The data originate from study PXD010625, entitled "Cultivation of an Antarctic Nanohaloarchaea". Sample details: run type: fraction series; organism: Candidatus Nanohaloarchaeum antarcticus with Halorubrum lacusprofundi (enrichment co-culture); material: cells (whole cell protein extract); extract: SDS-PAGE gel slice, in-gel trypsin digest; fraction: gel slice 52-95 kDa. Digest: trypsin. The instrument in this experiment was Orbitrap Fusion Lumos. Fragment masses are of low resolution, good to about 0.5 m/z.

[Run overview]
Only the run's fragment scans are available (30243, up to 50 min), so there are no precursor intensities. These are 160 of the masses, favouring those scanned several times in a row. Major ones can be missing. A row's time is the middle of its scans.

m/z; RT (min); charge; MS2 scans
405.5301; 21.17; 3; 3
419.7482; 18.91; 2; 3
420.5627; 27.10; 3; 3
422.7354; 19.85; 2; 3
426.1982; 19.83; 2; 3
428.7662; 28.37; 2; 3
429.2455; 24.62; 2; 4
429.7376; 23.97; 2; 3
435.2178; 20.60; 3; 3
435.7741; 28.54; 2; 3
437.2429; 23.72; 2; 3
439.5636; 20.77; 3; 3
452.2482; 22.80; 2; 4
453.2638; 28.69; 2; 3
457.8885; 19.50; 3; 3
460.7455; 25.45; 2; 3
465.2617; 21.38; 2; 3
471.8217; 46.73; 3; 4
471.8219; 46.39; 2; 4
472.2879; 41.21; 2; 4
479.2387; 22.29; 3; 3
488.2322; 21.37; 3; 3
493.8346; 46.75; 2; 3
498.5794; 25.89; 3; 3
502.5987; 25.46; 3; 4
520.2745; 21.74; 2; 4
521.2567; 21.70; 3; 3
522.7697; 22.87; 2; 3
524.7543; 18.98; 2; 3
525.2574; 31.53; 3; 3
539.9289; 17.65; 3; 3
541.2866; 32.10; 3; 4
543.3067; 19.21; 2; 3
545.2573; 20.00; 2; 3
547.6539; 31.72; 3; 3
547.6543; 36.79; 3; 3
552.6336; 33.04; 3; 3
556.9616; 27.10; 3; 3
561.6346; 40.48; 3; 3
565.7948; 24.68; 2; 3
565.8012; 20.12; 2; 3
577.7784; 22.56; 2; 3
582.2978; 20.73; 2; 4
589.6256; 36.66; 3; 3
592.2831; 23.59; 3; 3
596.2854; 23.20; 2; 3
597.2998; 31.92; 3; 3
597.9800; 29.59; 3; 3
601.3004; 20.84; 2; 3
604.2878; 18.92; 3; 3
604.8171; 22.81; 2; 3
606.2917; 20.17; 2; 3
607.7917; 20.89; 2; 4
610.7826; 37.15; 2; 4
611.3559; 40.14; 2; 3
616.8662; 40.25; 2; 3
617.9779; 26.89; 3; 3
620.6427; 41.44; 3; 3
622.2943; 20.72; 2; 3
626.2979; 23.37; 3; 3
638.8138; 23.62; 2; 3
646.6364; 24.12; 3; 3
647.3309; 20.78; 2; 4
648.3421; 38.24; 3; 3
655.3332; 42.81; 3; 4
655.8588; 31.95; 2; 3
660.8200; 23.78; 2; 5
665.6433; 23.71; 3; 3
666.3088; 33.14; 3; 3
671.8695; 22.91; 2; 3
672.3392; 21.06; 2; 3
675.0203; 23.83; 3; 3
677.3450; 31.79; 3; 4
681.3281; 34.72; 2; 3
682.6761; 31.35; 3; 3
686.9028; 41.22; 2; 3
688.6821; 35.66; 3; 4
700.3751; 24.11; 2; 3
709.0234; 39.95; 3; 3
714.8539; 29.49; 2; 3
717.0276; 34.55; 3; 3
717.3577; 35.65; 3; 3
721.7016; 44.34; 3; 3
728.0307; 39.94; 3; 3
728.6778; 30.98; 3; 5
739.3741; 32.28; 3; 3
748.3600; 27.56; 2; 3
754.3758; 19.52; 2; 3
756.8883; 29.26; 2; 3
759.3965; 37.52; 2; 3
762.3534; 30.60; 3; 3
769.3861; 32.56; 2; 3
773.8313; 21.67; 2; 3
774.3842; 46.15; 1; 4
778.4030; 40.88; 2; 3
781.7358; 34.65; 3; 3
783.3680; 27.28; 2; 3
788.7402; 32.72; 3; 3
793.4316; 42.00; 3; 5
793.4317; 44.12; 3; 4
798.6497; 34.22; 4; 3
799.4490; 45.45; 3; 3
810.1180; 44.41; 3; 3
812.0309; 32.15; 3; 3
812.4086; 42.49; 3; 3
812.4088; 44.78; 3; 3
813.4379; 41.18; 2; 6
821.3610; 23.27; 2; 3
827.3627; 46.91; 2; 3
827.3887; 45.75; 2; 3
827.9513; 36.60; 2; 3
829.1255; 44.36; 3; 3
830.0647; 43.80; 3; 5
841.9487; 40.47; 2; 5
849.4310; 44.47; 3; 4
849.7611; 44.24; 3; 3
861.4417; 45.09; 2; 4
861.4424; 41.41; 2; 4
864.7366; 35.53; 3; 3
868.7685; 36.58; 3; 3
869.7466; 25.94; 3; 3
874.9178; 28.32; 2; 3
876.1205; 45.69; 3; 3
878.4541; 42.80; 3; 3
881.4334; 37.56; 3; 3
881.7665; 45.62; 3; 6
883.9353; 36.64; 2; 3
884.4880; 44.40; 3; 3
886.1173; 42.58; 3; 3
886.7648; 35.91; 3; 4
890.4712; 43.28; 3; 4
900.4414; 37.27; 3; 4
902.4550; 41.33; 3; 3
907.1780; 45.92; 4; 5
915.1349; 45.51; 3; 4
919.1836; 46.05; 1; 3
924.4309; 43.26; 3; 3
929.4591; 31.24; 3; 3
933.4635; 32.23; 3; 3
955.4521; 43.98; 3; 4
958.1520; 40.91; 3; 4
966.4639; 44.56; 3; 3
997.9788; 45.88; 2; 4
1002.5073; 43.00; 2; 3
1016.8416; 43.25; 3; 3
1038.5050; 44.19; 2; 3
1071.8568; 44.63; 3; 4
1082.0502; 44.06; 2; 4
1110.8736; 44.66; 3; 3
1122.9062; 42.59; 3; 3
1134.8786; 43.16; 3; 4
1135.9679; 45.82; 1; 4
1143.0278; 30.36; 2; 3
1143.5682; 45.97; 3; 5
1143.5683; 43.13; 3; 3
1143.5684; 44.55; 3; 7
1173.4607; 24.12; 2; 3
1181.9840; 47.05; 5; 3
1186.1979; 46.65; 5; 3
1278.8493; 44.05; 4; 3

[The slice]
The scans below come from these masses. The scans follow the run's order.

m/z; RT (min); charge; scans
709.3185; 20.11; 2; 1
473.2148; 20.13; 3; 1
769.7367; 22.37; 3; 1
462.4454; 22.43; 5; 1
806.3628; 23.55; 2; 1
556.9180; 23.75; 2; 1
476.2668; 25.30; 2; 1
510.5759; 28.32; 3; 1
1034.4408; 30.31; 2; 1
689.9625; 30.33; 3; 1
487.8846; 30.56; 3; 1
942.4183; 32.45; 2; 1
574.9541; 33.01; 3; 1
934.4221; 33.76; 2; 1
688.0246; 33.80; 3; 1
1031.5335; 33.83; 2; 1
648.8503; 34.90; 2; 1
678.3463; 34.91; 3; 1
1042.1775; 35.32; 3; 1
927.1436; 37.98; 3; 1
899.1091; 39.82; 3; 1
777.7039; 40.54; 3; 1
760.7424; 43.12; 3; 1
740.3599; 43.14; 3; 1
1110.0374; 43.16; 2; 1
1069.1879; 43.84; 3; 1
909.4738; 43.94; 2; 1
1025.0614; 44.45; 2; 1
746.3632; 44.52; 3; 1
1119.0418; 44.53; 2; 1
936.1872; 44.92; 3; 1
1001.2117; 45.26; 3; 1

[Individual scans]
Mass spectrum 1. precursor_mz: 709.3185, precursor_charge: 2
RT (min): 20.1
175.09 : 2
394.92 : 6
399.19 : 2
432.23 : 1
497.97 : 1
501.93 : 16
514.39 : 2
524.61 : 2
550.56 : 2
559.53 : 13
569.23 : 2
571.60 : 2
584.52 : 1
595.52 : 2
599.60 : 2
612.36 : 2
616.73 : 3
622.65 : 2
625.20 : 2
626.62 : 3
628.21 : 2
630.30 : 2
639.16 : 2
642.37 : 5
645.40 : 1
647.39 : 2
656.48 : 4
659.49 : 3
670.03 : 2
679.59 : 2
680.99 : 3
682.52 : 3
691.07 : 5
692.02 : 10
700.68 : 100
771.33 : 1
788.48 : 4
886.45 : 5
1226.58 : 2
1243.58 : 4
Leading candidate: QGDDVDEARAGER
Est. probability: 0.99
Fragment ions:
394.92 → y(7)++
399.19 → b(4)-NH3+
432.23 → y(4)+
501.93 → y(9)++
559.53 → y(10)++
612.36 → b(6)-H2O+
616.73 → y(11)++
630.30 → b(6)+
642.37 → y(6)-NH3+
659.49 → y(6)+
700.68 → precursor-H2O++
788.48 → y(7)+
886.45 → y(8)-NH3+
1226.58 → b(12)-NH3+
1243.58 → b(12)+

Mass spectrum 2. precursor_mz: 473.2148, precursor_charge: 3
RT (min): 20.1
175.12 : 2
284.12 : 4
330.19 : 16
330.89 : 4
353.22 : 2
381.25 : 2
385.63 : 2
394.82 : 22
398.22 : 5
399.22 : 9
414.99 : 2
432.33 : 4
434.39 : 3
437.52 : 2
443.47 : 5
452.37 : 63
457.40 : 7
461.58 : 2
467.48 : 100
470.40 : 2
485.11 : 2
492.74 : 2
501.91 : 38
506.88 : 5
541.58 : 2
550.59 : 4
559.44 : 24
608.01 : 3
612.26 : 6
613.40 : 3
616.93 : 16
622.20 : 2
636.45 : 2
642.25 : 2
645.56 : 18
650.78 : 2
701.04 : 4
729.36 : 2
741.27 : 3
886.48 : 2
The same neutral mass as scan 1, at another charge and at about the same time. Recurring here: scan 1's y(4)+, y(7)++, y(9)++, y(10)++ and y(11)++.
Leading candidate: QGDDVDEARAGER
Est. probability: 0.99
Fragment ions:
175.12 → y(1)+
284.12 → b(3)-NH3+
330.19 → y(6)++
394.82 → y(7)++
398.22 → b(4)-H2O+
399.22 → b(4)-NH3+
432.33 → y(4)+
452.37 → y(8)++
467.48 → precursor-H2O+++
501.91 → y(9)++
559.44 → y(10)++
612.26 → b(6)-H2O+
613.40 → b(6)-H2O+ 13C
616.93 → y(11)++
622.20 → b(12)++
645.56 → y(12)++
741.27 → b(7)-H2O+

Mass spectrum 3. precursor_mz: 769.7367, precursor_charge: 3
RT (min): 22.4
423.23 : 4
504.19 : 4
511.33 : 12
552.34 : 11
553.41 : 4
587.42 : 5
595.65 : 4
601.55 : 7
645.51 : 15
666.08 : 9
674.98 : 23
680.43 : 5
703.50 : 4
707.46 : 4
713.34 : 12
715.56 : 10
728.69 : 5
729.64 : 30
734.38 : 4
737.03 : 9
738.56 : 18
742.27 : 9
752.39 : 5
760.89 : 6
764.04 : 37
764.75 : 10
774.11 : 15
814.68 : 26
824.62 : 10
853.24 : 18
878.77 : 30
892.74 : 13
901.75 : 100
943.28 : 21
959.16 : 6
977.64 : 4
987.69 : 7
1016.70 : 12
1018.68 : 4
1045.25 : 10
Leading candidate: VADHEKVVVPNAHREDAPAPR
Est. probability: 0.90
Fragment ions:
423.23 → b(4)+
511.33 → y(5)+
552.34 → b(5)+
553.41 → b(5)+ 13C
666.08 → y(12)++
674.98 → y(18)+++
680.43 → b(6)+
713.34 → y(19)+++
715.56 → y(13)++
737.03 → y(20)+++
764.04 → precursor-H2O+++
814.68 → y(15)++
878.77 → y(16)++
943.28 → y(17)++
977.64 → b(9)+
1018.68 → b(19)++

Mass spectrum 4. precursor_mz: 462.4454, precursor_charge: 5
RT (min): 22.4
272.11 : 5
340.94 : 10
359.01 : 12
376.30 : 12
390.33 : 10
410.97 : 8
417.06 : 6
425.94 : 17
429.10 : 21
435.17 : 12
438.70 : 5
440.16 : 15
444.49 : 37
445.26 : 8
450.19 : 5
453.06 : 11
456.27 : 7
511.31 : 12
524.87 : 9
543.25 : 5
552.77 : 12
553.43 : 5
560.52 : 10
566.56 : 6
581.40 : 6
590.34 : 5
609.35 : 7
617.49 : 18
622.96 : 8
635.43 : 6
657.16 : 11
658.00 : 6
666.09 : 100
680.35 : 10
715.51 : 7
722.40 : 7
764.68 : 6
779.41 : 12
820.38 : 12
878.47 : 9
Leading candidate: VADHEKVVVPNAHREDAPAPR selected as M+1
Est. probability: 0.99
Fragment ions:
272.11 → y(2)+
340.94 → b(6)++
359.01 → b(10)+++
390.33 → b(7)++
440.16 → y(4)+ or b(8)++
444.49 → y(12)+++
456.27 → y(8)++
511.31 → y(5)+
524.87 → y(9)++
560.52 → y(10)++
609.35 → y(6)-NH3+
617.49 → y(11)++
666.09 → y(12)++
680.35 → b(6)+
715.51 → y(13)++
779.41 → b(7)+
878.47 → b(8)+ or y(16)++

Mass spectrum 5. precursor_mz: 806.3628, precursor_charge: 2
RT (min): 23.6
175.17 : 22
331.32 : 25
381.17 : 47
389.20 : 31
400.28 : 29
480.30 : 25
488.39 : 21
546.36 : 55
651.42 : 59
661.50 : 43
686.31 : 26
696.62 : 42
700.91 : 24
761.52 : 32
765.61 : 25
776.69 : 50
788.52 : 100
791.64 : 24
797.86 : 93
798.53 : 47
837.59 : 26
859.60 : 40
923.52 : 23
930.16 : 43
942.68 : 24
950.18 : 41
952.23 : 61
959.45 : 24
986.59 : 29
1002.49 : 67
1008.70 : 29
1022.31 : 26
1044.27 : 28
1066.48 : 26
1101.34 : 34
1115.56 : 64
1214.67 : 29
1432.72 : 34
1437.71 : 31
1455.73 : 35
Leading candidate: YGC[+57.0215]VINEDDRASGR
Est. probability: 0.95
Fragment ions:
175.17 → y(1)+
381.17 → b(3)+
480.30 → b(4)+
546.36 → y(5)+
661.50 → y(6)+
696.62 → y(12)++
923.52 → a(8)+
1002.49 → y(9)-NH3+
1066.48 → b(9)+
1115.56 → y(10)-NH3+
1214.67 → y(11)-NH3+
1437.71 → b(13)+

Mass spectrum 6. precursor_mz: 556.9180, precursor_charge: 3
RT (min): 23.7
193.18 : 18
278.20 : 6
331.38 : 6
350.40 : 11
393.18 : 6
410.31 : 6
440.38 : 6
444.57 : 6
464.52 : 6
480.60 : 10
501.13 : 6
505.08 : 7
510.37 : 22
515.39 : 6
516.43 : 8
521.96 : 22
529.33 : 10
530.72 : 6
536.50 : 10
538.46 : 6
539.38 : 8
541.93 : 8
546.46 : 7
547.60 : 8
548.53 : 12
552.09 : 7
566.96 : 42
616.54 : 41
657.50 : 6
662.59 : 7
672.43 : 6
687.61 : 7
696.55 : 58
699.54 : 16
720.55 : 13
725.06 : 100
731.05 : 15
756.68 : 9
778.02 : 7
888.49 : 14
Leading candidate: [+57.0215]-YGC[+57.0215]VINEDDRASGR
Est. probability: 0.70
Fragment ions:
193.18 → a(1)+
278.20 → b(2)+
331.38 → y(6)++
510.37 → y(9)++
529.33 → y(5)-NH3+
546.46 → y(5)+
566.96 → y(10)++
616.54 → y(11)++
696.55 → y(12)++
725.06 → y(13)++

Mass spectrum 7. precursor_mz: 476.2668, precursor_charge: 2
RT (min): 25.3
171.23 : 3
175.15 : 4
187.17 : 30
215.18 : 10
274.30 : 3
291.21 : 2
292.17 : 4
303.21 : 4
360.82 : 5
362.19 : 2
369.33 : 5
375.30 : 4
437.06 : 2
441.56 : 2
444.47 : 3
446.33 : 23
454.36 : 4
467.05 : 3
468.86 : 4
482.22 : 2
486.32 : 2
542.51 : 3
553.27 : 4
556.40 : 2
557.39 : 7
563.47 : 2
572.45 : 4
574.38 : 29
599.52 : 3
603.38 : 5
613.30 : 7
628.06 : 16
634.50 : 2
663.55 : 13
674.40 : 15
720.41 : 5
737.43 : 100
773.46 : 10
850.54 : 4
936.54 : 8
Leading candidate: TLYQATVR
Est. probability: 0.99
Fragment ions:
175.15 → y(1)+
187.17 → a(2)+
215.18 → b(2)+
274.30 → y(2)+
369.33 → y(6)++
375.30 → y(3)+
446.33 → y(4)+
556.40 → y(5)-H2O+
557.39 → y(5)-NH3+
574.38 → y(5)+
720.41 → y(6)-NH3+
737.43 → y(6)+
850.54 → y(7)+

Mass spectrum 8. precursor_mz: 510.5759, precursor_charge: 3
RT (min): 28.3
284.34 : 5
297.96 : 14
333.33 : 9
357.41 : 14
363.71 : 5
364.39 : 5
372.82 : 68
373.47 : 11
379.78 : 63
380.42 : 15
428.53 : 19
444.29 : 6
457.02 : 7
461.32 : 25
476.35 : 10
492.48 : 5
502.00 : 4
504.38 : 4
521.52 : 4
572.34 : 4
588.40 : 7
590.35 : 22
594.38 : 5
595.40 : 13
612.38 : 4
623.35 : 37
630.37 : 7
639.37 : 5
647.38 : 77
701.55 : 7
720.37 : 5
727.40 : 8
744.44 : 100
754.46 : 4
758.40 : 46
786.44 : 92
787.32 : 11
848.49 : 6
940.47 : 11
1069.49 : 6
Leading candidate: GFRDFYPGEQSAR
Est. probability: 0.99
Fragment ions:
333.33 → y(3)+
363.71 → y(7)-H2O++
372.82 → y(7)++
444.29 → y(4)-NH3+
461.32 → y(4)+
476.35 → b(4)+
572.34 → y(5)-H2O+
590.35 → y(5)+
595.40 → a(5)+
623.35 → b(5)+
630.37 → y(6)-NH3+
647.38 → y(6)+
727.40 → y(7)-NH3+
744.44 → y(7)+
786.44 → b(6)+
787.32 → b(6)+ 13C
940.47 → b(8)+
1069.49 → b(9)+

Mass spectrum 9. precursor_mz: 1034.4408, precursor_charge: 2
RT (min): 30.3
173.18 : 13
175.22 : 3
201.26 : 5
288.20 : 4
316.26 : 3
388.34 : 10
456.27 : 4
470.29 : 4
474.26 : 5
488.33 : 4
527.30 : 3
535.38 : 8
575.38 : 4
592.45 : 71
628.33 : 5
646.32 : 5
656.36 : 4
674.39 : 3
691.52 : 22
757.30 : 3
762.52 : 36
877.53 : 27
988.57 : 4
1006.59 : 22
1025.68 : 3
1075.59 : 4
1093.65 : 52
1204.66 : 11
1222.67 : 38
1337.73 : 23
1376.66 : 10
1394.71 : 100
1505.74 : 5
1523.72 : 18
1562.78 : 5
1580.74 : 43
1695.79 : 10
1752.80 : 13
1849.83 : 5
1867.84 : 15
Leading candidate: SIDGDGEGDESEDAVGFNVR
Est. probability: 0.99
Fragment ions:
173.18 → a(2)+
175.22 → y(1)+
201.26 → b(2)+
288.20 → a(3)+
316.26 → b(3)+
388.34 → y(3)+
470.29 → b(5)-H2O+
488.33 → b(5)+
527.30 → b(6)-H2O+
535.38 → y(4)+
575.38 → y(5)-NH3+
592.45 → y(5)+
646.32 → a(7)+
656.36 → b(7)-H2O+
674.39 → b(7)+
691.52 → y(6)+
762.52 → y(7)+
877.53 → y(8)+
988.57 → y(9)-H2O+
1006.59 → y(9)+
1025.68 → precursor-H2O++
1075.59 → y(10)-H2O+
1093.65 → y(10)+
1204.66 → y(11)-H2O+
1222.67 → y(11)+
1337.73 → y(12)+
1376.66 → y(13)-H2O+
1394.71 → y(13)+
1523.72 → y(14)+
1562.78 → y(15)-H2O+
1580.74 → y(15)+
1695.79 → y(16)+
1752.80 → y(17)+
1849.83 → y(18)-H2O+
1867.84 → y(18)+

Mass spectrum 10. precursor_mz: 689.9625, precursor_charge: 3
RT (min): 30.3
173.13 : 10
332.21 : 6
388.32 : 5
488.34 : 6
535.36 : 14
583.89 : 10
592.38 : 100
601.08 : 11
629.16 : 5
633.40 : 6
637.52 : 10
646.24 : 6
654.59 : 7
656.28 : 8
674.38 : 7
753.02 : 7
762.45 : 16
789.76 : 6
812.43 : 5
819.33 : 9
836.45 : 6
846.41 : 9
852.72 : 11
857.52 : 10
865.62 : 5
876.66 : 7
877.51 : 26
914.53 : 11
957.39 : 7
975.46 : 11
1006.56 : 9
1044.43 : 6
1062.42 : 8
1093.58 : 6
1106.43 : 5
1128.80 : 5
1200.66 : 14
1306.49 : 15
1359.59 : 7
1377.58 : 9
Same neutral mass as scan 9, in a different charge state and at about the same time. The peaks in common include that scan's y(3)+, y(4)+, y(5)+, y(7)+, y(8)+, y(9)+ and y(10)+.
Leading candidate: SIDGDGEGDESEDAVGFNVR
Est. probability: 0.99
Fragment ions:
173.13 → a(2)+
388.32 → y(3)+
535.36 → y(4)+
592.38 → y(5)+
646.24 → a(7)+
656.28 → b(7)-H2O+
762.45 → y(7)+
846.41 → b(9)+
877.51 → y(8)+
957.39 → b(10)-H2O+
975.46 → b(10)+
1006.56 → y(9)+
1044.43 → b(11)-H2O+
1062.42 → b(11)+
1093.58 → y(10)+
1306.49 → b(13)+
1359.59 → b(14)-H2O+
1377.58 → b(14)+

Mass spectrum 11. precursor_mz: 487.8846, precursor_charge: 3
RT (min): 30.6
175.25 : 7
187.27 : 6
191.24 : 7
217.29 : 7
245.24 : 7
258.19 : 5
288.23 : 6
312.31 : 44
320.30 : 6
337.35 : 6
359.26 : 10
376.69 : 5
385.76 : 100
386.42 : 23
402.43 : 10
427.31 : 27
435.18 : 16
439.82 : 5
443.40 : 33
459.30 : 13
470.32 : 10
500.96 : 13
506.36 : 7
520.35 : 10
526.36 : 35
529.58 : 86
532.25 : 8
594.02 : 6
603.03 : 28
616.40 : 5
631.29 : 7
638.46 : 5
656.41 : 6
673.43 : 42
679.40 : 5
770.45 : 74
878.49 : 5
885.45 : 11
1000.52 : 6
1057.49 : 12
Leading candidate: EGAFGDDPFVDHR
Est. probability: 0.99
Fragment ions:
175.25 → y(1)+
187.27 → b(2)+
258.19 → b(3)+
312.31 → y(2)+
337.35 → y(5)++
385.76 → y(6)++
402.43 → y(10)+++
427.31 → y(3)+
443.40 → y(7)++
500.96 → y(8)++
520.35 → y(9)-H2O++
526.36 → y(4)+
529.58 → y(9)++
594.02 → y(10)-H2O++
603.03 → y(10)++
638.46 → y(11)++
656.41 → y(5)-NH3+
673.43 → y(5)+
770.45 → y(6)+
885.45 → y(7)+
1000.52 → y(8)+
1057.49 → y(9)+

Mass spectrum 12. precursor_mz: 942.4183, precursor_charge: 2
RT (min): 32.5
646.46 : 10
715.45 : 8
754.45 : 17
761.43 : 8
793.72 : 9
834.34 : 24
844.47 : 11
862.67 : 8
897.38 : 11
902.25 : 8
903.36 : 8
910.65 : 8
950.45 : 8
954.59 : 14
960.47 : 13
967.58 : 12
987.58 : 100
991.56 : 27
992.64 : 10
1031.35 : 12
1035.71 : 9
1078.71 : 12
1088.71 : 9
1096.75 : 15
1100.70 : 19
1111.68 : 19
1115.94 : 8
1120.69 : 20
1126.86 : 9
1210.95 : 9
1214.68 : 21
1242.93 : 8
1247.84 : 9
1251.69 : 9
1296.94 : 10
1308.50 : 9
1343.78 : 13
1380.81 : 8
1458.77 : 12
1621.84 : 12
Leading candidate: DM[+15.9949]YDENLPEDTVSAIR
Est. probability: 0.99
Fragment ions:
646.46 → y(6)+
761.43 → y(7)+
897.38 → b(7)+
987.58 → y(9)+
1100.70 → y(10)+
1214.68 → y(11)+
1343.78 → y(12)+
1458.77 → y(13)+
1621.84 → y(14)+

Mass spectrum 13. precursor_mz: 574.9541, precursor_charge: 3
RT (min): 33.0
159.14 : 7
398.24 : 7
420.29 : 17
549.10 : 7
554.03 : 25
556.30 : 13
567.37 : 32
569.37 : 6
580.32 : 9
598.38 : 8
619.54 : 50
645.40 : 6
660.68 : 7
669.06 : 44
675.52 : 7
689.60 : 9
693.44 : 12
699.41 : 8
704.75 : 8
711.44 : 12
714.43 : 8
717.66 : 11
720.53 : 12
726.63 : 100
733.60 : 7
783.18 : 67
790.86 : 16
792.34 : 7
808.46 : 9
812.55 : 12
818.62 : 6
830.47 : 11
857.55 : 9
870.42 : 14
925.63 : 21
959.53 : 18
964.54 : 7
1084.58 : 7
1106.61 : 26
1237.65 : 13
Leading candidate: SAIDVMFENDRLGQK
Est. probability: 0.99
Fragment ions:
159.14 → b(2)+
554.03 → y(9)++
569.37 → precursor-H2O+++
619.54 → y(10)++
669.06 → y(11)++
699.41 → y(6)-NH3+
717.66 → y(12)-H2O++
726.63 → y(12)++
783.18 → y(13)++
812.55 → y(7)-H2O+
818.62 → y(14)++
830.47 → y(7)+
959.53 → y(8)+
1106.61 → y(9)+
1237.65 → y(10)+

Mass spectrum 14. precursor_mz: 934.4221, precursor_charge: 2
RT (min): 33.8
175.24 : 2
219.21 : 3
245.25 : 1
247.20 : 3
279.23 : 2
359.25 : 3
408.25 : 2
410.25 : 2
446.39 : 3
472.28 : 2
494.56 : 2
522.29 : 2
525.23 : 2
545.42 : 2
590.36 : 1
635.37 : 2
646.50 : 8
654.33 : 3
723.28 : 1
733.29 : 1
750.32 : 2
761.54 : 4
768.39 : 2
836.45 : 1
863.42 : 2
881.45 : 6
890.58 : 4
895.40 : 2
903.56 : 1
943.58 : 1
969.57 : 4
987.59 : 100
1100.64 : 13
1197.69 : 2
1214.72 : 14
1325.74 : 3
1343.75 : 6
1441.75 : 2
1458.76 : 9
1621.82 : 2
Compared with scan 12, this peptide measures about 15.99 Da lighter. The peaks in common include scan 12's y(6)+, y(7)+, y(9)+, y(10)+, y(11)+, y(12)+, y(13)+ and y(14)+. Moved by the same mass: that scan's b(7)+ to 881.45.
Leading candidate: DMYDENLPEDTVSAIR
Est. probability: 0.99
Fragment ions:
175.24 → y(1)+
219.21 → a(2)+
247.20 → b(2)+
359.25 → y(3)+
410.25 → b(3)+
446.39 → y(4)+
525.23 → b(4)+
545.42 → y(5)+
646.50 → y(6)+
654.33 → b(5)+
750.32 → b(6)-H2O+
761.54 → y(7)+
768.39 → b(6)+
863.42 → b(7)-H2O+
881.45 → b(7)+
890.58 → y(8)+
969.57 → y(9)-H2O+
987.59 → y(9)+
1100.64 → y(10)+
1197.69 → y(11)-NH3+
1214.72 → y(11)+
1325.74 → y(12)-H2O+
1343.75 → y(12)+
1441.75 → y(13)-NH3+
1458.76 → y(13)+
1621.82 → y(14)+

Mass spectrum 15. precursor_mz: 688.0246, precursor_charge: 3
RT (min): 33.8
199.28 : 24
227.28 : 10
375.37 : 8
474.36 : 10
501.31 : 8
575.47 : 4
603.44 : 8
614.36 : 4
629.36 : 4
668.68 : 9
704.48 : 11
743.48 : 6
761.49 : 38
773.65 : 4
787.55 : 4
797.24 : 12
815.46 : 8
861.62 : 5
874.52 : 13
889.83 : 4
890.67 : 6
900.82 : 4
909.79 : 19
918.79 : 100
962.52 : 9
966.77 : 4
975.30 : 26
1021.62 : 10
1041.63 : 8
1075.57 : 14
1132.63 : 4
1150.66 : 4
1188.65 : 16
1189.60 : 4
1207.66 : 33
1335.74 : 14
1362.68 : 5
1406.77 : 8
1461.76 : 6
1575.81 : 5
Leading candidate: LLGGEWAKGEFLGTEVNNK
Est. probability: 0.99
Fragment ions:
199.28 → a(2)+
227.28 → b(2)+
375.37 → y(3)+
474.36 → y(4)+
603.44 → y(5)+
668.68 → y(12)++
704.48 → y(6)+
743.48 → y(7)-H2O+
761.49 → y(7)+
797.24 → y(14)++
861.62 → y(15)++
874.52 → y(8)+
889.83 → y(16)++
909.79 → y(17)-H2O++
918.79 → y(17)++
975.30 → y(18)++
1021.62 → y(9)+
1041.63 → b(10)+
1132.63 → y(10)-H2O+
1150.66 → y(10)+
1188.65 → b(11)+
1189.60 → b(11)+ 13C
1207.66 → y(11)+
1335.74 → y(12)+
1406.77 → y(13)+
1575.81 → y(14)-NH3+

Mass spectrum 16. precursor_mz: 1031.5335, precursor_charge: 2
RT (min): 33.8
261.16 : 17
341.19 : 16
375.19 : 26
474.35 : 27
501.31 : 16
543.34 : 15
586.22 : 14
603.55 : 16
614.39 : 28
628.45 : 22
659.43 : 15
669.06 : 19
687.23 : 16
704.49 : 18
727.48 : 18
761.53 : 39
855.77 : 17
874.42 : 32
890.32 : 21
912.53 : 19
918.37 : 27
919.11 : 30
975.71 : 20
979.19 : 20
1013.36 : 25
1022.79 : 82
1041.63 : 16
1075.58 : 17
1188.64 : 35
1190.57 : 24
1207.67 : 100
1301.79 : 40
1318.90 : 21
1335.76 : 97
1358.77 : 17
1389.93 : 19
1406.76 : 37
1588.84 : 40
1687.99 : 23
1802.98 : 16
The same neutral mass as scan 15, at another charge and at about the same time. Recurring here: scan 15's y(6)+, y(7)+, y(8)+, y(11)+, y(12)+, y(13)+, y(16)++ and y(17)++.
Leading candidate: LLGGEWAKGEFLGTEVNNK
Est. probability: 0.99
Fragment ions:
261.16 → y(2)+
341.19 → b(4)+
375.19 → y(3)+
474.35 → y(4)+
603.55 → y(5)+
628.45 → a(6)+
659.43 → y(12)-H2O++
704.49 → y(6)+
727.48 → b(7)+
761.53 → y(7)+
874.42 → y(8)+
890.32 → y(16)++
912.53 → b(9)+
918.37 → y(17)++
1022.79 → precursor-H2O++
1041.63 → b(10)+
1188.64 → b(11)+
1190.57 → y(11)-NH3+
1207.67 → y(11)+
1301.79 → b(12)+
1335.76 → y(12)+
1358.77 → b(13)+
1406.76 → y(13)+
1588.84 → b(15)+
1687.99 → b(16)+

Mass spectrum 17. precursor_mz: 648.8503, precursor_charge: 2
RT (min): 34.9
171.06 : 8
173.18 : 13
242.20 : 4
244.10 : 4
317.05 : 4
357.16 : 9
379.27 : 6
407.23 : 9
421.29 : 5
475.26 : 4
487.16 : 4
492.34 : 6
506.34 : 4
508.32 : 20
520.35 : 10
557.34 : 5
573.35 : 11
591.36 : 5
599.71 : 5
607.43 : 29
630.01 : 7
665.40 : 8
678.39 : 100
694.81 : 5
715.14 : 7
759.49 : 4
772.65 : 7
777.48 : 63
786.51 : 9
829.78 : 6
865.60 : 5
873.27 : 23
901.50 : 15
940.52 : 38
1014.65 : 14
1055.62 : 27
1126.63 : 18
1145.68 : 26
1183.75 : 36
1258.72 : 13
Leading candidate: LGADYVAVSFVR
Est. probability: 0.99
Fragment ions:
171.06 → b(2)+
242.20 → b(3)+
357.16 → b(4)+
421.29 → y(3)+
492.34 → a(5)+
508.32 → y(4)+
520.35 → b(5)+
591.36 → a(6)+
607.43 → y(5)+
678.39 → y(6)+
759.49 → y(7)-H2O+
777.48 → y(7)+
940.52 → y(8)+
1055.62 → y(9)+
1126.63 → y(10)+
1183.75 → y(11)+

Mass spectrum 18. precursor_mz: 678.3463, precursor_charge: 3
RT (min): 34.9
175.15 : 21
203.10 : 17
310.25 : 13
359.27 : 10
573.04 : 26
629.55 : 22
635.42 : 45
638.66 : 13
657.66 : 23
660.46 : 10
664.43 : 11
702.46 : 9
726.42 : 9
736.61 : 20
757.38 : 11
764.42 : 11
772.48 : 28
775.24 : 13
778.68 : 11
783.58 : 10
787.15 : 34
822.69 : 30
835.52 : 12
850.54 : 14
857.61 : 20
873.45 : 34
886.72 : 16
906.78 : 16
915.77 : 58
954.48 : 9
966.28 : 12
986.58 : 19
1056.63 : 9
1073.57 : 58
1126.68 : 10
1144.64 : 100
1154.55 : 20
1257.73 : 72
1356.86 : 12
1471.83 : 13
Leading candidate: TTGEATDVIASLTHPVEYK selected as M+1
Est. probability: 0.99
Fragment ions:
175.15 → a(2)+
203.10 → b(2)+
310.25 → y(2)+
573.04 → y(10)++
629.55 → y(11)++
635.42 → y(5)+
736.61 → y(13)++
757.38 → b(8)-H2O+
772.48 → y(6)+
787.15 → y(14)++
822.69 → y(15)++
873.45 → y(7)+
915.77 → y(17)++
966.28 → y(18)++
986.58 → y(8)+
1073.57 → y(9)+
1126.68 → y(10)-H2O+
1144.64 → y(10)+
1257.73 → y(11)+
1356.86 → y(12)+
1471.83 → y(13)+

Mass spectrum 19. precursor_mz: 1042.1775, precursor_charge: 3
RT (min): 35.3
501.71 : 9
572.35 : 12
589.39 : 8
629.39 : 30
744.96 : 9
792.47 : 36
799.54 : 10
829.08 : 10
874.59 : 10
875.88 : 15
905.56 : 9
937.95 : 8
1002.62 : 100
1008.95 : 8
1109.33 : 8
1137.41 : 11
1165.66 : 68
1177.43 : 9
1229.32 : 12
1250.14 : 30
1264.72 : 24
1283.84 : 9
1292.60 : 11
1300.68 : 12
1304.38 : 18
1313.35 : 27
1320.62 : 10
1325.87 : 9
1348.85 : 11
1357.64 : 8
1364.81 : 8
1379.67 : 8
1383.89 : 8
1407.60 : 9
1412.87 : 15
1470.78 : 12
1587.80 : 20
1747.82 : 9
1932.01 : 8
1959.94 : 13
Leading candidate: VLQSIDDEREDGTEC[+57.0215]LVYPIYGPTGIGK
Est. probability: 0.99
Fragment ions:
572.35 → y(6)+
629.39 → y(7)+
792.47 → y(8)+
874.59 → b(15)++
905.56 → y(9)+
1002.62 → y(10)+
1165.66 → y(11)+
1177.43 → y(21)++
1264.72 → y(12)+
1283.84 → y(23)-H2O++
1292.60 → y(23)++
1300.68 → b(11)+
1325.87 → b(23)++
1357.64 → b(12)+
1383.89 → y(25)-H2O++
1587.80 → b(14)+
1747.82 → b(15)+
1959.94 → b(17)+

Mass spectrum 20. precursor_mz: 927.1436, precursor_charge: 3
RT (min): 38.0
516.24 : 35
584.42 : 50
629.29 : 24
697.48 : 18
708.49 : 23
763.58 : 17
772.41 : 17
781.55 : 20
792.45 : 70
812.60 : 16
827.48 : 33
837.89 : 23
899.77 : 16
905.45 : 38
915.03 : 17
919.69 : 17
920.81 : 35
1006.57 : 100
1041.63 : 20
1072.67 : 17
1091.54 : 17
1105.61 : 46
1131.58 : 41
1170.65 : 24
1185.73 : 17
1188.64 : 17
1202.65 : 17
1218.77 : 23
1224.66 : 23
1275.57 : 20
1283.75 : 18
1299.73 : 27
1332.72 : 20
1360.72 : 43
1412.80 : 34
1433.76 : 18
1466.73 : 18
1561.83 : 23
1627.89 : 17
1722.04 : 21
Leading candidate: VIEELRDFEGSGTQLVTIYIPEDR
Est. probability: 0.99
Fragment ions:
516.24 → y(4)+
584.42 → b(5)+
629.29 → y(5)+
708.49 → b(13)-H2O++
772.41 → b(14)-H2O++
781.55 → b(14)++
792.45 → y(6)+
827.48 → a(7)+
837.89 → b(15)++
905.45 → y(7)+
1006.57 → y(8)+
1105.61 → y(9)+
1131.58 → b(9)+
1170.65 → b(10)-H2O+
1188.64 → b(10)+
1218.77 → y(10)+
1275.57 → b(11)+
1332.72 → b(12)+
1433.76 → b(13)+
1561.83 → b(14)+

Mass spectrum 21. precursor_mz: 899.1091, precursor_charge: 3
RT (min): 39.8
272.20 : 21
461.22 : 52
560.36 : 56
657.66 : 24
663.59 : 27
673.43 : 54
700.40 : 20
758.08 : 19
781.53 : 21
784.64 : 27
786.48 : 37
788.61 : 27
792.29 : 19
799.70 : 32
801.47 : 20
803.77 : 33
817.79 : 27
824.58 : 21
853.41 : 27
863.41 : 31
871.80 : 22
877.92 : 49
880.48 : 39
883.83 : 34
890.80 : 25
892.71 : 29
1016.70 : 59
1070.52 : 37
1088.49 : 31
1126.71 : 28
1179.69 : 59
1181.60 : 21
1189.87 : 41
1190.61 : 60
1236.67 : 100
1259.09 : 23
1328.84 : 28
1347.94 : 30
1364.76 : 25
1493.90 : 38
Leading candidate: TVAVETAEGETIEQGYDDLLVATGGR selected as M+1
Est. probability: 0.90
Fragment ions:
272.20 → b(3)+
461.22 → y(5)+
560.36 → y(6)+
673.43 → y(7)+
786.48 → y(8)+
801.47 → b(8)+
803.77 → y(15)++
1016.70 → y(10)+
1070.52 → b(11)-H2O+
1088.49 → b(11)+
1179.69 → y(11)+
1236.67 → y(12)+
1364.76 → y(13)+
1493.90 → y(14)+

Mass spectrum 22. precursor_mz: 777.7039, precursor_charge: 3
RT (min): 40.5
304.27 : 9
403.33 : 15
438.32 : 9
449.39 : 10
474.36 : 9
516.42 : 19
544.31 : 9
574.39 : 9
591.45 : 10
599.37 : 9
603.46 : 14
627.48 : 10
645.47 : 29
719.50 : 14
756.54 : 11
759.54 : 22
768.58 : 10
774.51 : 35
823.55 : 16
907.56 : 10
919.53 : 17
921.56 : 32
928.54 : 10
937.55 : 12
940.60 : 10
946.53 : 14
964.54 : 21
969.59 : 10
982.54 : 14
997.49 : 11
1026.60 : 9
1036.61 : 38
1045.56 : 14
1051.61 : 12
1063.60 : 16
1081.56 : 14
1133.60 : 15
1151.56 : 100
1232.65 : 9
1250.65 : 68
Leading candidate: TTYTLGGSGSGVVDDFEELVER
Est. probability: 0.90
Fragment ions:
304.27 → y(2)+
403.33 → y(3)+
449.39 → b(4)-H2O+
516.42 → y(4)+
627.48 → y(5)-H2O+
645.47 → y(5)+
756.54 → y(6)-H2O+
774.51 → y(6)+
907.56 → b(10)-H2O+
921.56 → y(7)+
964.54 → b(11)-H2O+
982.54 → b(11)+
1036.61 → y(8)+
1063.60 → b(12)-H2O+
1081.56 → b(12)+
1133.60 → y(9)-H2O+
1151.56 → y(9)+
1232.65 → y(10)-H2O+
1250.65 → y(10)+

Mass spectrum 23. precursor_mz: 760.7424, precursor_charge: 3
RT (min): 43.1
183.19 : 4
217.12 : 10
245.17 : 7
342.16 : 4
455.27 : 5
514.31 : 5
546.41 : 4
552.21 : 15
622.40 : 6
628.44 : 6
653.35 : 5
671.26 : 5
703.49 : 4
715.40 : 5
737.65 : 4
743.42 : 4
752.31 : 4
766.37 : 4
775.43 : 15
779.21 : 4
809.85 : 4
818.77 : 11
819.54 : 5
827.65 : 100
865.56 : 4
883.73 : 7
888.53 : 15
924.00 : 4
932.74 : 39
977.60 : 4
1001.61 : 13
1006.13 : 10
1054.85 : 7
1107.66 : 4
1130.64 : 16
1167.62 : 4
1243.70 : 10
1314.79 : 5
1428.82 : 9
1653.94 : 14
Leading candidate: ATPFPIPQNALEIIFNHTTR
Est. probability: 0.99
Fragment ions:
552.21 → y(14)+++
628.44 → y(5)+
671.26 → y(17)+++
703.49 → y(18)+++
775.43 → y(6)+
779.21 → y(13)++
818.77 → y(14)-H2O++ or b(15)-NH3++
827.65 → y(14)++
888.53 → y(7)+
932.74 → y(16)++
1001.61 → y(8)+
1006.13 → y(17)++
1054.85 → y(18)++
1130.64 → y(9)+
1243.70 → y(10)+
1314.79 → y(11)+
1428.82 → y(12)+
1653.94 → y(14)+

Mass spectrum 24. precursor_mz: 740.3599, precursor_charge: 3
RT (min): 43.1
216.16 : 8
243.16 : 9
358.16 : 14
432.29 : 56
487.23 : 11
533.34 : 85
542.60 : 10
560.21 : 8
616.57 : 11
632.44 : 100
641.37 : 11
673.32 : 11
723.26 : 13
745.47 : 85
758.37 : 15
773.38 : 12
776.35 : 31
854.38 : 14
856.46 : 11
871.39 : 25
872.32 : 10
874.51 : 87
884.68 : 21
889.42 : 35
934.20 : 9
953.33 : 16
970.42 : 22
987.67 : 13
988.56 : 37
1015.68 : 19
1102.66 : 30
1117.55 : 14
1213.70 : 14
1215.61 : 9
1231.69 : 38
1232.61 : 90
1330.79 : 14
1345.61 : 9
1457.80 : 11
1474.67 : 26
Leading candidate: SQDESNDLVEDLEIVTGVTR
Est. probability: 0.99
Fragment ions:
216.16 → b(2)+
432.29 → y(4)+
533.34 → y(5)+
616.57 → y(11)++
632.44 → y(6)+
673.32 → b(12)++
745.47 → y(7)+
758.37 → b(7)-H2O+
776.35 → b(7)+
856.46 → y(8)-H2O+
871.39 → b(8)-H2O+
872.32 → b(8)-H2O+ 13C
874.51 → y(8)+
889.42 → b(8)+
970.42 → b(9)-H2O+
987.67 → y(9)+
988.56 → b(9)+
1102.66 → y(10)+
1117.55 → b(10)+
1213.70 → y(11)-H2O+
1231.69 → y(11)+
1232.61 → b(11)+
1330.79 → y(12)+
1345.61 → b(12)+
1474.67 → b(13)+

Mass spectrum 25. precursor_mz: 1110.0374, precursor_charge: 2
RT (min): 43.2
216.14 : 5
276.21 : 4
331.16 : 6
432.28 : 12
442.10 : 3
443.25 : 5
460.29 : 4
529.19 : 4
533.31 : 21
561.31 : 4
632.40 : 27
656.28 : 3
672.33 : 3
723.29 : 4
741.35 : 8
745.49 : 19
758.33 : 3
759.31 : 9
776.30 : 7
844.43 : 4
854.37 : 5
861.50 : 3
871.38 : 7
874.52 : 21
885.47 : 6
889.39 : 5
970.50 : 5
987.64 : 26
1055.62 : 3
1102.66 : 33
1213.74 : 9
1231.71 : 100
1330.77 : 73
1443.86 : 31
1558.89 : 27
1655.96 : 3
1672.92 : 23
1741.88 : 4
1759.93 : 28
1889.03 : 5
Same neutral mass as scan 24, at another charge and at about the same time. The peaks in common include that scan's y(5)+, y(6)+, y(7)+, y(8)+, y(9)+, y(10)+, y(11)+ and y(12)+.
Leading candidate: SQDESNDLVEDLEIVTGVTR
Est. probability: 0.99
Fragment ions:
216.14 → b(2)+
276.21 → y(2)+
331.16 → b(3)+
432.28 → y(4)+
442.10 → b(4)-H2O+
443.25 → b(4)-NH3+
460.29 → b(4)+
529.19 → b(5)-H2O+
533.31 → y(5)+
632.40 → y(6)+
745.49 → y(7)+
758.33 → b(7)-H2O+
759.31 → b(7)-NH3+
776.30 → b(7)+
861.50 → a(8)+
871.38 → b(8)-H2O+
874.52 → y(8)+
889.39 → b(8)+
987.64 → y(9)+
1102.66 → y(10)+
1213.74 → y(11)-H2O+
1231.71 → y(11)+
1330.77 → y(12)+
1443.86 → y(13)+
1558.89 → y(14)+
1655.96 → y(15)-NH3+
1672.92 → y(15)+
1741.88 → y(16)-H2O+
1759.93 → y(16)+
1889.03 → y(17)+

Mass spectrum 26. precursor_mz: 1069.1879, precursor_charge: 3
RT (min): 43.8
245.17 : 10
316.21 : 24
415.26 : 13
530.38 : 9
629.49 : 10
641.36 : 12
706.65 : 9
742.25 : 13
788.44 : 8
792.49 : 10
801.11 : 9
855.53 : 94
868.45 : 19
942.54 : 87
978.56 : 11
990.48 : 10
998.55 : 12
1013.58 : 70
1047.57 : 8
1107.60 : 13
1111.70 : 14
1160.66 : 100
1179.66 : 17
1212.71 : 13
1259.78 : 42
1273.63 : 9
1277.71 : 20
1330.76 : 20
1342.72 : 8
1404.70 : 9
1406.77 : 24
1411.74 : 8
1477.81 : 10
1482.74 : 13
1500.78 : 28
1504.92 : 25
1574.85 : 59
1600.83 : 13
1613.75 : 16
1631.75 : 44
Leading candidate: NLLGDEPEPVDYSAMPFAVFASPEVAGVGAR
Est. probability: 0.99
Fragment ions:
530.38 → y(6)+
629.49 → y(7)+
855.53 → y(9)+
868.45 → b(8)+
942.54 → y(10)+
1013.58 → y(11)+
1047.57 → b(10)-NH3+
1160.66 → y(12)+
1179.66 → b(11)+
1259.78 → y(13)+
1273.63 → y(25)-H2O++
1330.76 → y(14)+
1342.72 → b(12)+
1404.70 → y(27)++
1411.74 → b(13)-H2O+
1477.81 → y(15)+
1482.74 → b(14)-H2O+
1500.78 → b(14)+
1574.85 → y(16)+
1613.75 → b(15)-H2O+
1631.75 → b(15)+

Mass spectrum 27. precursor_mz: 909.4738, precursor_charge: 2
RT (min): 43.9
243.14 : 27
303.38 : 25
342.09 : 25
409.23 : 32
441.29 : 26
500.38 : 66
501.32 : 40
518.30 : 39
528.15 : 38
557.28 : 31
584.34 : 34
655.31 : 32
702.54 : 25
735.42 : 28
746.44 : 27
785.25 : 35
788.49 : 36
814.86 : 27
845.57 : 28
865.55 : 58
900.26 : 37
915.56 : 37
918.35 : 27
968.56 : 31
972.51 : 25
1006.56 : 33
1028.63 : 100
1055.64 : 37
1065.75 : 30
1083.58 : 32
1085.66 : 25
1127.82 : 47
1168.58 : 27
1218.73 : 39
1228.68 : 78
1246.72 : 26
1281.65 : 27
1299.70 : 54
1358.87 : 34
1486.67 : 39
Leading candidate: ELSEMTVLENLMLAPK
Est. probability: 0.90
Fragment ions:
243.14 → b(2)+
441.29 → b(4)-H2O+
788.49 → y(14)++
900.26 → precursor-H2O++
915.56 → y(8)+
1028.63 → y(9)+
1127.82 → y(10)+
1228.68 → y(11)+

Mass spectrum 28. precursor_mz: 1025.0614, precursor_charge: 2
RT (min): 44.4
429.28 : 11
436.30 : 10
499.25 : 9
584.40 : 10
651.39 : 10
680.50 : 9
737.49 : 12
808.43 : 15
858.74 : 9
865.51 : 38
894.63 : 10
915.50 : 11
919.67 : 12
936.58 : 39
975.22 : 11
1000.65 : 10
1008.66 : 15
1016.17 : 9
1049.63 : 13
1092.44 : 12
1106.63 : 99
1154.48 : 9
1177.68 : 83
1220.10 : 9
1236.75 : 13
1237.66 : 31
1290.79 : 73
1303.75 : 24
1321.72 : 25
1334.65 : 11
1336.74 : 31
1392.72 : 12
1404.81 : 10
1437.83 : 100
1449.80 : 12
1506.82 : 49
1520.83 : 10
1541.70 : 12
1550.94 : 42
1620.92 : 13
Leading candidate: STGGPVLFLAGLAGASGLAYAR
Est. probability: 0.90
Fragment ions:
499.25 → b(6)+
584.40 → a(7)+
737.49 → y(7)+
808.43 → y(8)+
865.51 → y(9)+
915.50 → a(10)+
936.58 → y(10)+
1000.65 → b(11)+
1016.17 → precursor-H2O++
1049.63 → y(11)+
1106.63 → y(12)+
1177.68 → y(13)+
1290.79 → y(14)+
1437.83 → y(15)+
1550.94 → y(16)+

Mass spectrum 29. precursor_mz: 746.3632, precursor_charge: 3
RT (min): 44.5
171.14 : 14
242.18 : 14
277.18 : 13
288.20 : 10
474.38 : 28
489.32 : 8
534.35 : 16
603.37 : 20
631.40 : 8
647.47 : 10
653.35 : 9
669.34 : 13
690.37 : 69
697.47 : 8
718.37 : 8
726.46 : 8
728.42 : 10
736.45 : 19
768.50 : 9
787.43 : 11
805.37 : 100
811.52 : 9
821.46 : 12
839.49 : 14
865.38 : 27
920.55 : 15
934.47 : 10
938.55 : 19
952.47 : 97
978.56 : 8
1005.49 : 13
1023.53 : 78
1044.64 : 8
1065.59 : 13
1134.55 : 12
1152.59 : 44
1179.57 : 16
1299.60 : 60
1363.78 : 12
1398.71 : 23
Leading candidate: GLAYYTGLVFEAFDSEGELR
Est. probability: 0.99
Fragment ions:
171.14 → b(2)+
242.18 → b(3)+
288.20 → y(2)+
474.38 → y(4)+
534.35 → b(10)-H2O++
603.37 → y(5)+
669.34 → b(6)+
690.37 → y(6)+
726.46 → b(7)+
787.43 → y(7)-H2O+
805.37 → y(7)+
811.52 → a(8)+
821.46 → b(8)-H2O+
839.49 → b(8)+
920.55 → b(9)-H2O+
934.47 → y(8)-H2O+
938.55 → b(9)+
952.47 → y(8)+
1005.49 → y(9)-H2O+
1023.53 → y(9)+
1134.55 → y(10)-H2O+
1152.59 → y(10)+
1299.60 → y(11)+
1398.71 → y(12)+

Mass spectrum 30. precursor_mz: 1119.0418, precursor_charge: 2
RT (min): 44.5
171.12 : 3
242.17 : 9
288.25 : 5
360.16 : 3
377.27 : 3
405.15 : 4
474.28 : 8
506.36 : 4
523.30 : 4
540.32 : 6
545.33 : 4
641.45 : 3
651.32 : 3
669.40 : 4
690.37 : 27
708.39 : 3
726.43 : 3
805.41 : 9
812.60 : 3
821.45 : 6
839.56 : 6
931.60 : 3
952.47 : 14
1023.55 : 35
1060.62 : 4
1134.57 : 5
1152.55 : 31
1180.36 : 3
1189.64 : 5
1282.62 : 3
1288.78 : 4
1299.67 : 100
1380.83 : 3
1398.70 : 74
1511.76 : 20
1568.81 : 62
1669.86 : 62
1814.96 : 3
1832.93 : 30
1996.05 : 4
The same neutral mass as scan 29, at another charge and at about the same time. The peaks in common include scan 29's y(4)+, y(6)+, y(7)+, y(8)+, y(9)+, y(10)+, y(11)+ and y(12)+.
Leading candidate: GLAYYTGLVFEAFDSEGELR
Est. probability: 0.99
Fragment ions:
171.12 → b(2)+
242.17 → b(3)+
288.25 → y(2)+
377.27 → a(4)+
405.15 → b(4)+
474.28 → y(4)+
540.32 → a(5)+
651.32 → b(6)-H2O+
669.40 → b(6)+
690.37 → y(6)+
708.39 → b(7)-H2O+
726.43 → b(7)+
805.41 → y(7)+
821.45 → b(8)-H2O+
839.56 → b(8)+
952.47 → y(8)+
1023.55 → y(9)+
1134.57 → y(10)-H2O+
1152.55 → y(10)+
1282.62 → y(11)-NH3+
1299.67 → y(11)+
1380.83 → y(12)-H2O+
1398.70 → y(12)+
1511.76 → y(13)+
1568.81 → y(14)+
1669.86 → y(15)+
1814.96 → y(16)-H2O+
1832.93 → y(16)+
1996.05 → y(17)+

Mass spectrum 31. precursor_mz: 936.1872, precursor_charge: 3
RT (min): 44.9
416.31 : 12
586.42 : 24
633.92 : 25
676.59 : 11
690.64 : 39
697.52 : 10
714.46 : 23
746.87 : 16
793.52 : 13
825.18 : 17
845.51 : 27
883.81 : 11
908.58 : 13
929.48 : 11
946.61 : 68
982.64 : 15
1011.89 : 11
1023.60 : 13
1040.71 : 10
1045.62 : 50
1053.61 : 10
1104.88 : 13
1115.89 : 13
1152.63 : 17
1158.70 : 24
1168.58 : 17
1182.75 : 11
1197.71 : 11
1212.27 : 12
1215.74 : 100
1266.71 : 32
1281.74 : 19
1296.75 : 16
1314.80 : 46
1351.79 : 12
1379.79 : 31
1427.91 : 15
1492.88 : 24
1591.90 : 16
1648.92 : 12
Leading candidate: IERVPVVDDENLLVGLVTMQGILQR
Est. probability: 0.99
Fragment ions:
416.31 → y(3)+
586.42 → y(5)+
633.92 → b(11)++
690.64 → b(12)++
697.52 → y(6)-NH3+
714.46 → y(6)+
746.87 → b(13)++
793.52 → b(7)+
825.18 → b(15)++
845.51 → y(7)+
908.58 → b(8)+
929.48 → y(8)-NH3+
946.61 → y(8)+
1023.60 → b(9)+
1045.62 → y(9)+
1152.63 → b(10)+
1158.70 → y(10)+
1197.71 → y(11)-H2O+
1215.74 → y(11)+
1266.71 → b(11)+
1296.75 → y(12)-H2O+
1314.80 → y(12)+
1379.79 → b(12)+
1427.91 → y(13)+
1492.88 → b(13)+
1591.90 → b(14)+
1648.92 → b(15)+

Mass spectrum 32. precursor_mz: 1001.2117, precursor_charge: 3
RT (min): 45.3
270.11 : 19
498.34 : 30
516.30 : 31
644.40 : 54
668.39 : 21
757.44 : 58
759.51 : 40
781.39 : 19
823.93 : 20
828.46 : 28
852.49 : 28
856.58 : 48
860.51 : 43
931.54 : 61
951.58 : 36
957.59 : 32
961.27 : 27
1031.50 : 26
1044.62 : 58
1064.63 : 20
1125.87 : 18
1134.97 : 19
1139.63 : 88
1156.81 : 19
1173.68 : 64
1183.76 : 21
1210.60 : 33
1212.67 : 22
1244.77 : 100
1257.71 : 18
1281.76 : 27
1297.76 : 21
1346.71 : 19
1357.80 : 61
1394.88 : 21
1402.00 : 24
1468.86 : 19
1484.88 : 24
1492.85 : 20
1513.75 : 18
Leading candidate: AGPDDLVLAVITGGGSALLAAPADPISVGDLR
Est. probability: 0.90
Fragment ions:
668.39 → b(7)+
759.51 → y(7)+
781.39 → b(8)+
852.49 → b(9)+
856.58 → y(8)+
951.58 → b(10)+
1064.63 → b(11)+
1139.63 → y(11)+
1210.60 → y(12)+
1281.76 → y(13)+
1357.80 → b(30)++
1394.88 → y(14)+

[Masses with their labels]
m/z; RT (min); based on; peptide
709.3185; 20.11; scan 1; QGDDVDEARAGER
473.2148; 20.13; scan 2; QGDDVDEARAGER
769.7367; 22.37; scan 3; VADHEKVVVPNAHREDAPAPR
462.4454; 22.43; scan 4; VADHEKVVVPNAHREDAPAPR selected as M+1
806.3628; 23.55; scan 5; YGC[+57.0215]VINEDDRASGR
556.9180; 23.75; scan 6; [+57.0215]-YGC[+57.0215]VINEDDRASGR (uncertain)
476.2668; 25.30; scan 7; TLYQATVR
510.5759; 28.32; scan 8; GFRDFYPGEQSAR
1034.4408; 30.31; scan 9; SIDGDGEGDESEDAVGFNVR
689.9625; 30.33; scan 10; SIDGDGEGDESEDAVGFNVR
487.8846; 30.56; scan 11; EGAFGDDPFVDHR
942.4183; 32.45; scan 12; DM[+15.9949]YDENLPEDTVSAIR
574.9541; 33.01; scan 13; SAIDVMFENDRLGQK
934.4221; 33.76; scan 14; DMYDENLPEDTVSAIR
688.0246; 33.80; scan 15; LLGGEWAKGEFLGTEVNNK
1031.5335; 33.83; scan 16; LLGGEWAKGEFLGTEVNNK
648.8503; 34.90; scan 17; LGADYVAVSFVR
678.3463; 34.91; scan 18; TTGEATDVIASLTHPVEYK selected as M+1
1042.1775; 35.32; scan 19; VLQSIDDEREDGTEC[+57.0215]LVYPIYGPTGIGK
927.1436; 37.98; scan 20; VIEELRDFEGSGTQLVTIYIPEDR
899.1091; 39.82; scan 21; TVAVETAEGETIEQGYDDLLVATGGR selected as M+1
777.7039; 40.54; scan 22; TTYTLGGSGSGVVDDFEELVER
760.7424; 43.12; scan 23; ATPFPIPQNALEIIFNHTTR
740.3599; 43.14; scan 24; SQDESNDLVEDLEIVTGVTR
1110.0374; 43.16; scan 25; SQDESNDLVEDLEIVTGVTR
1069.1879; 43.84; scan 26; NLLGDEPEPVDYSAMPFAVFASPEVAGVGAR
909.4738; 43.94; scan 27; ELSEMTVLENLMLAPK
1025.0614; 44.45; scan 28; STGGPVLFLAGLAGASGLAYAR
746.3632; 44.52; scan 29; GLAYYTGLVFEAFDSEGELR
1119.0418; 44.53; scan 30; GLAYYTGLVFEAFDSEGELR
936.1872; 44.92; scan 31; IERVPVVDDENLLVGLVTMQGILQR
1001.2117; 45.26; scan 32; AGPDDLVLAVITGGGSALLAAPADPISVGDLR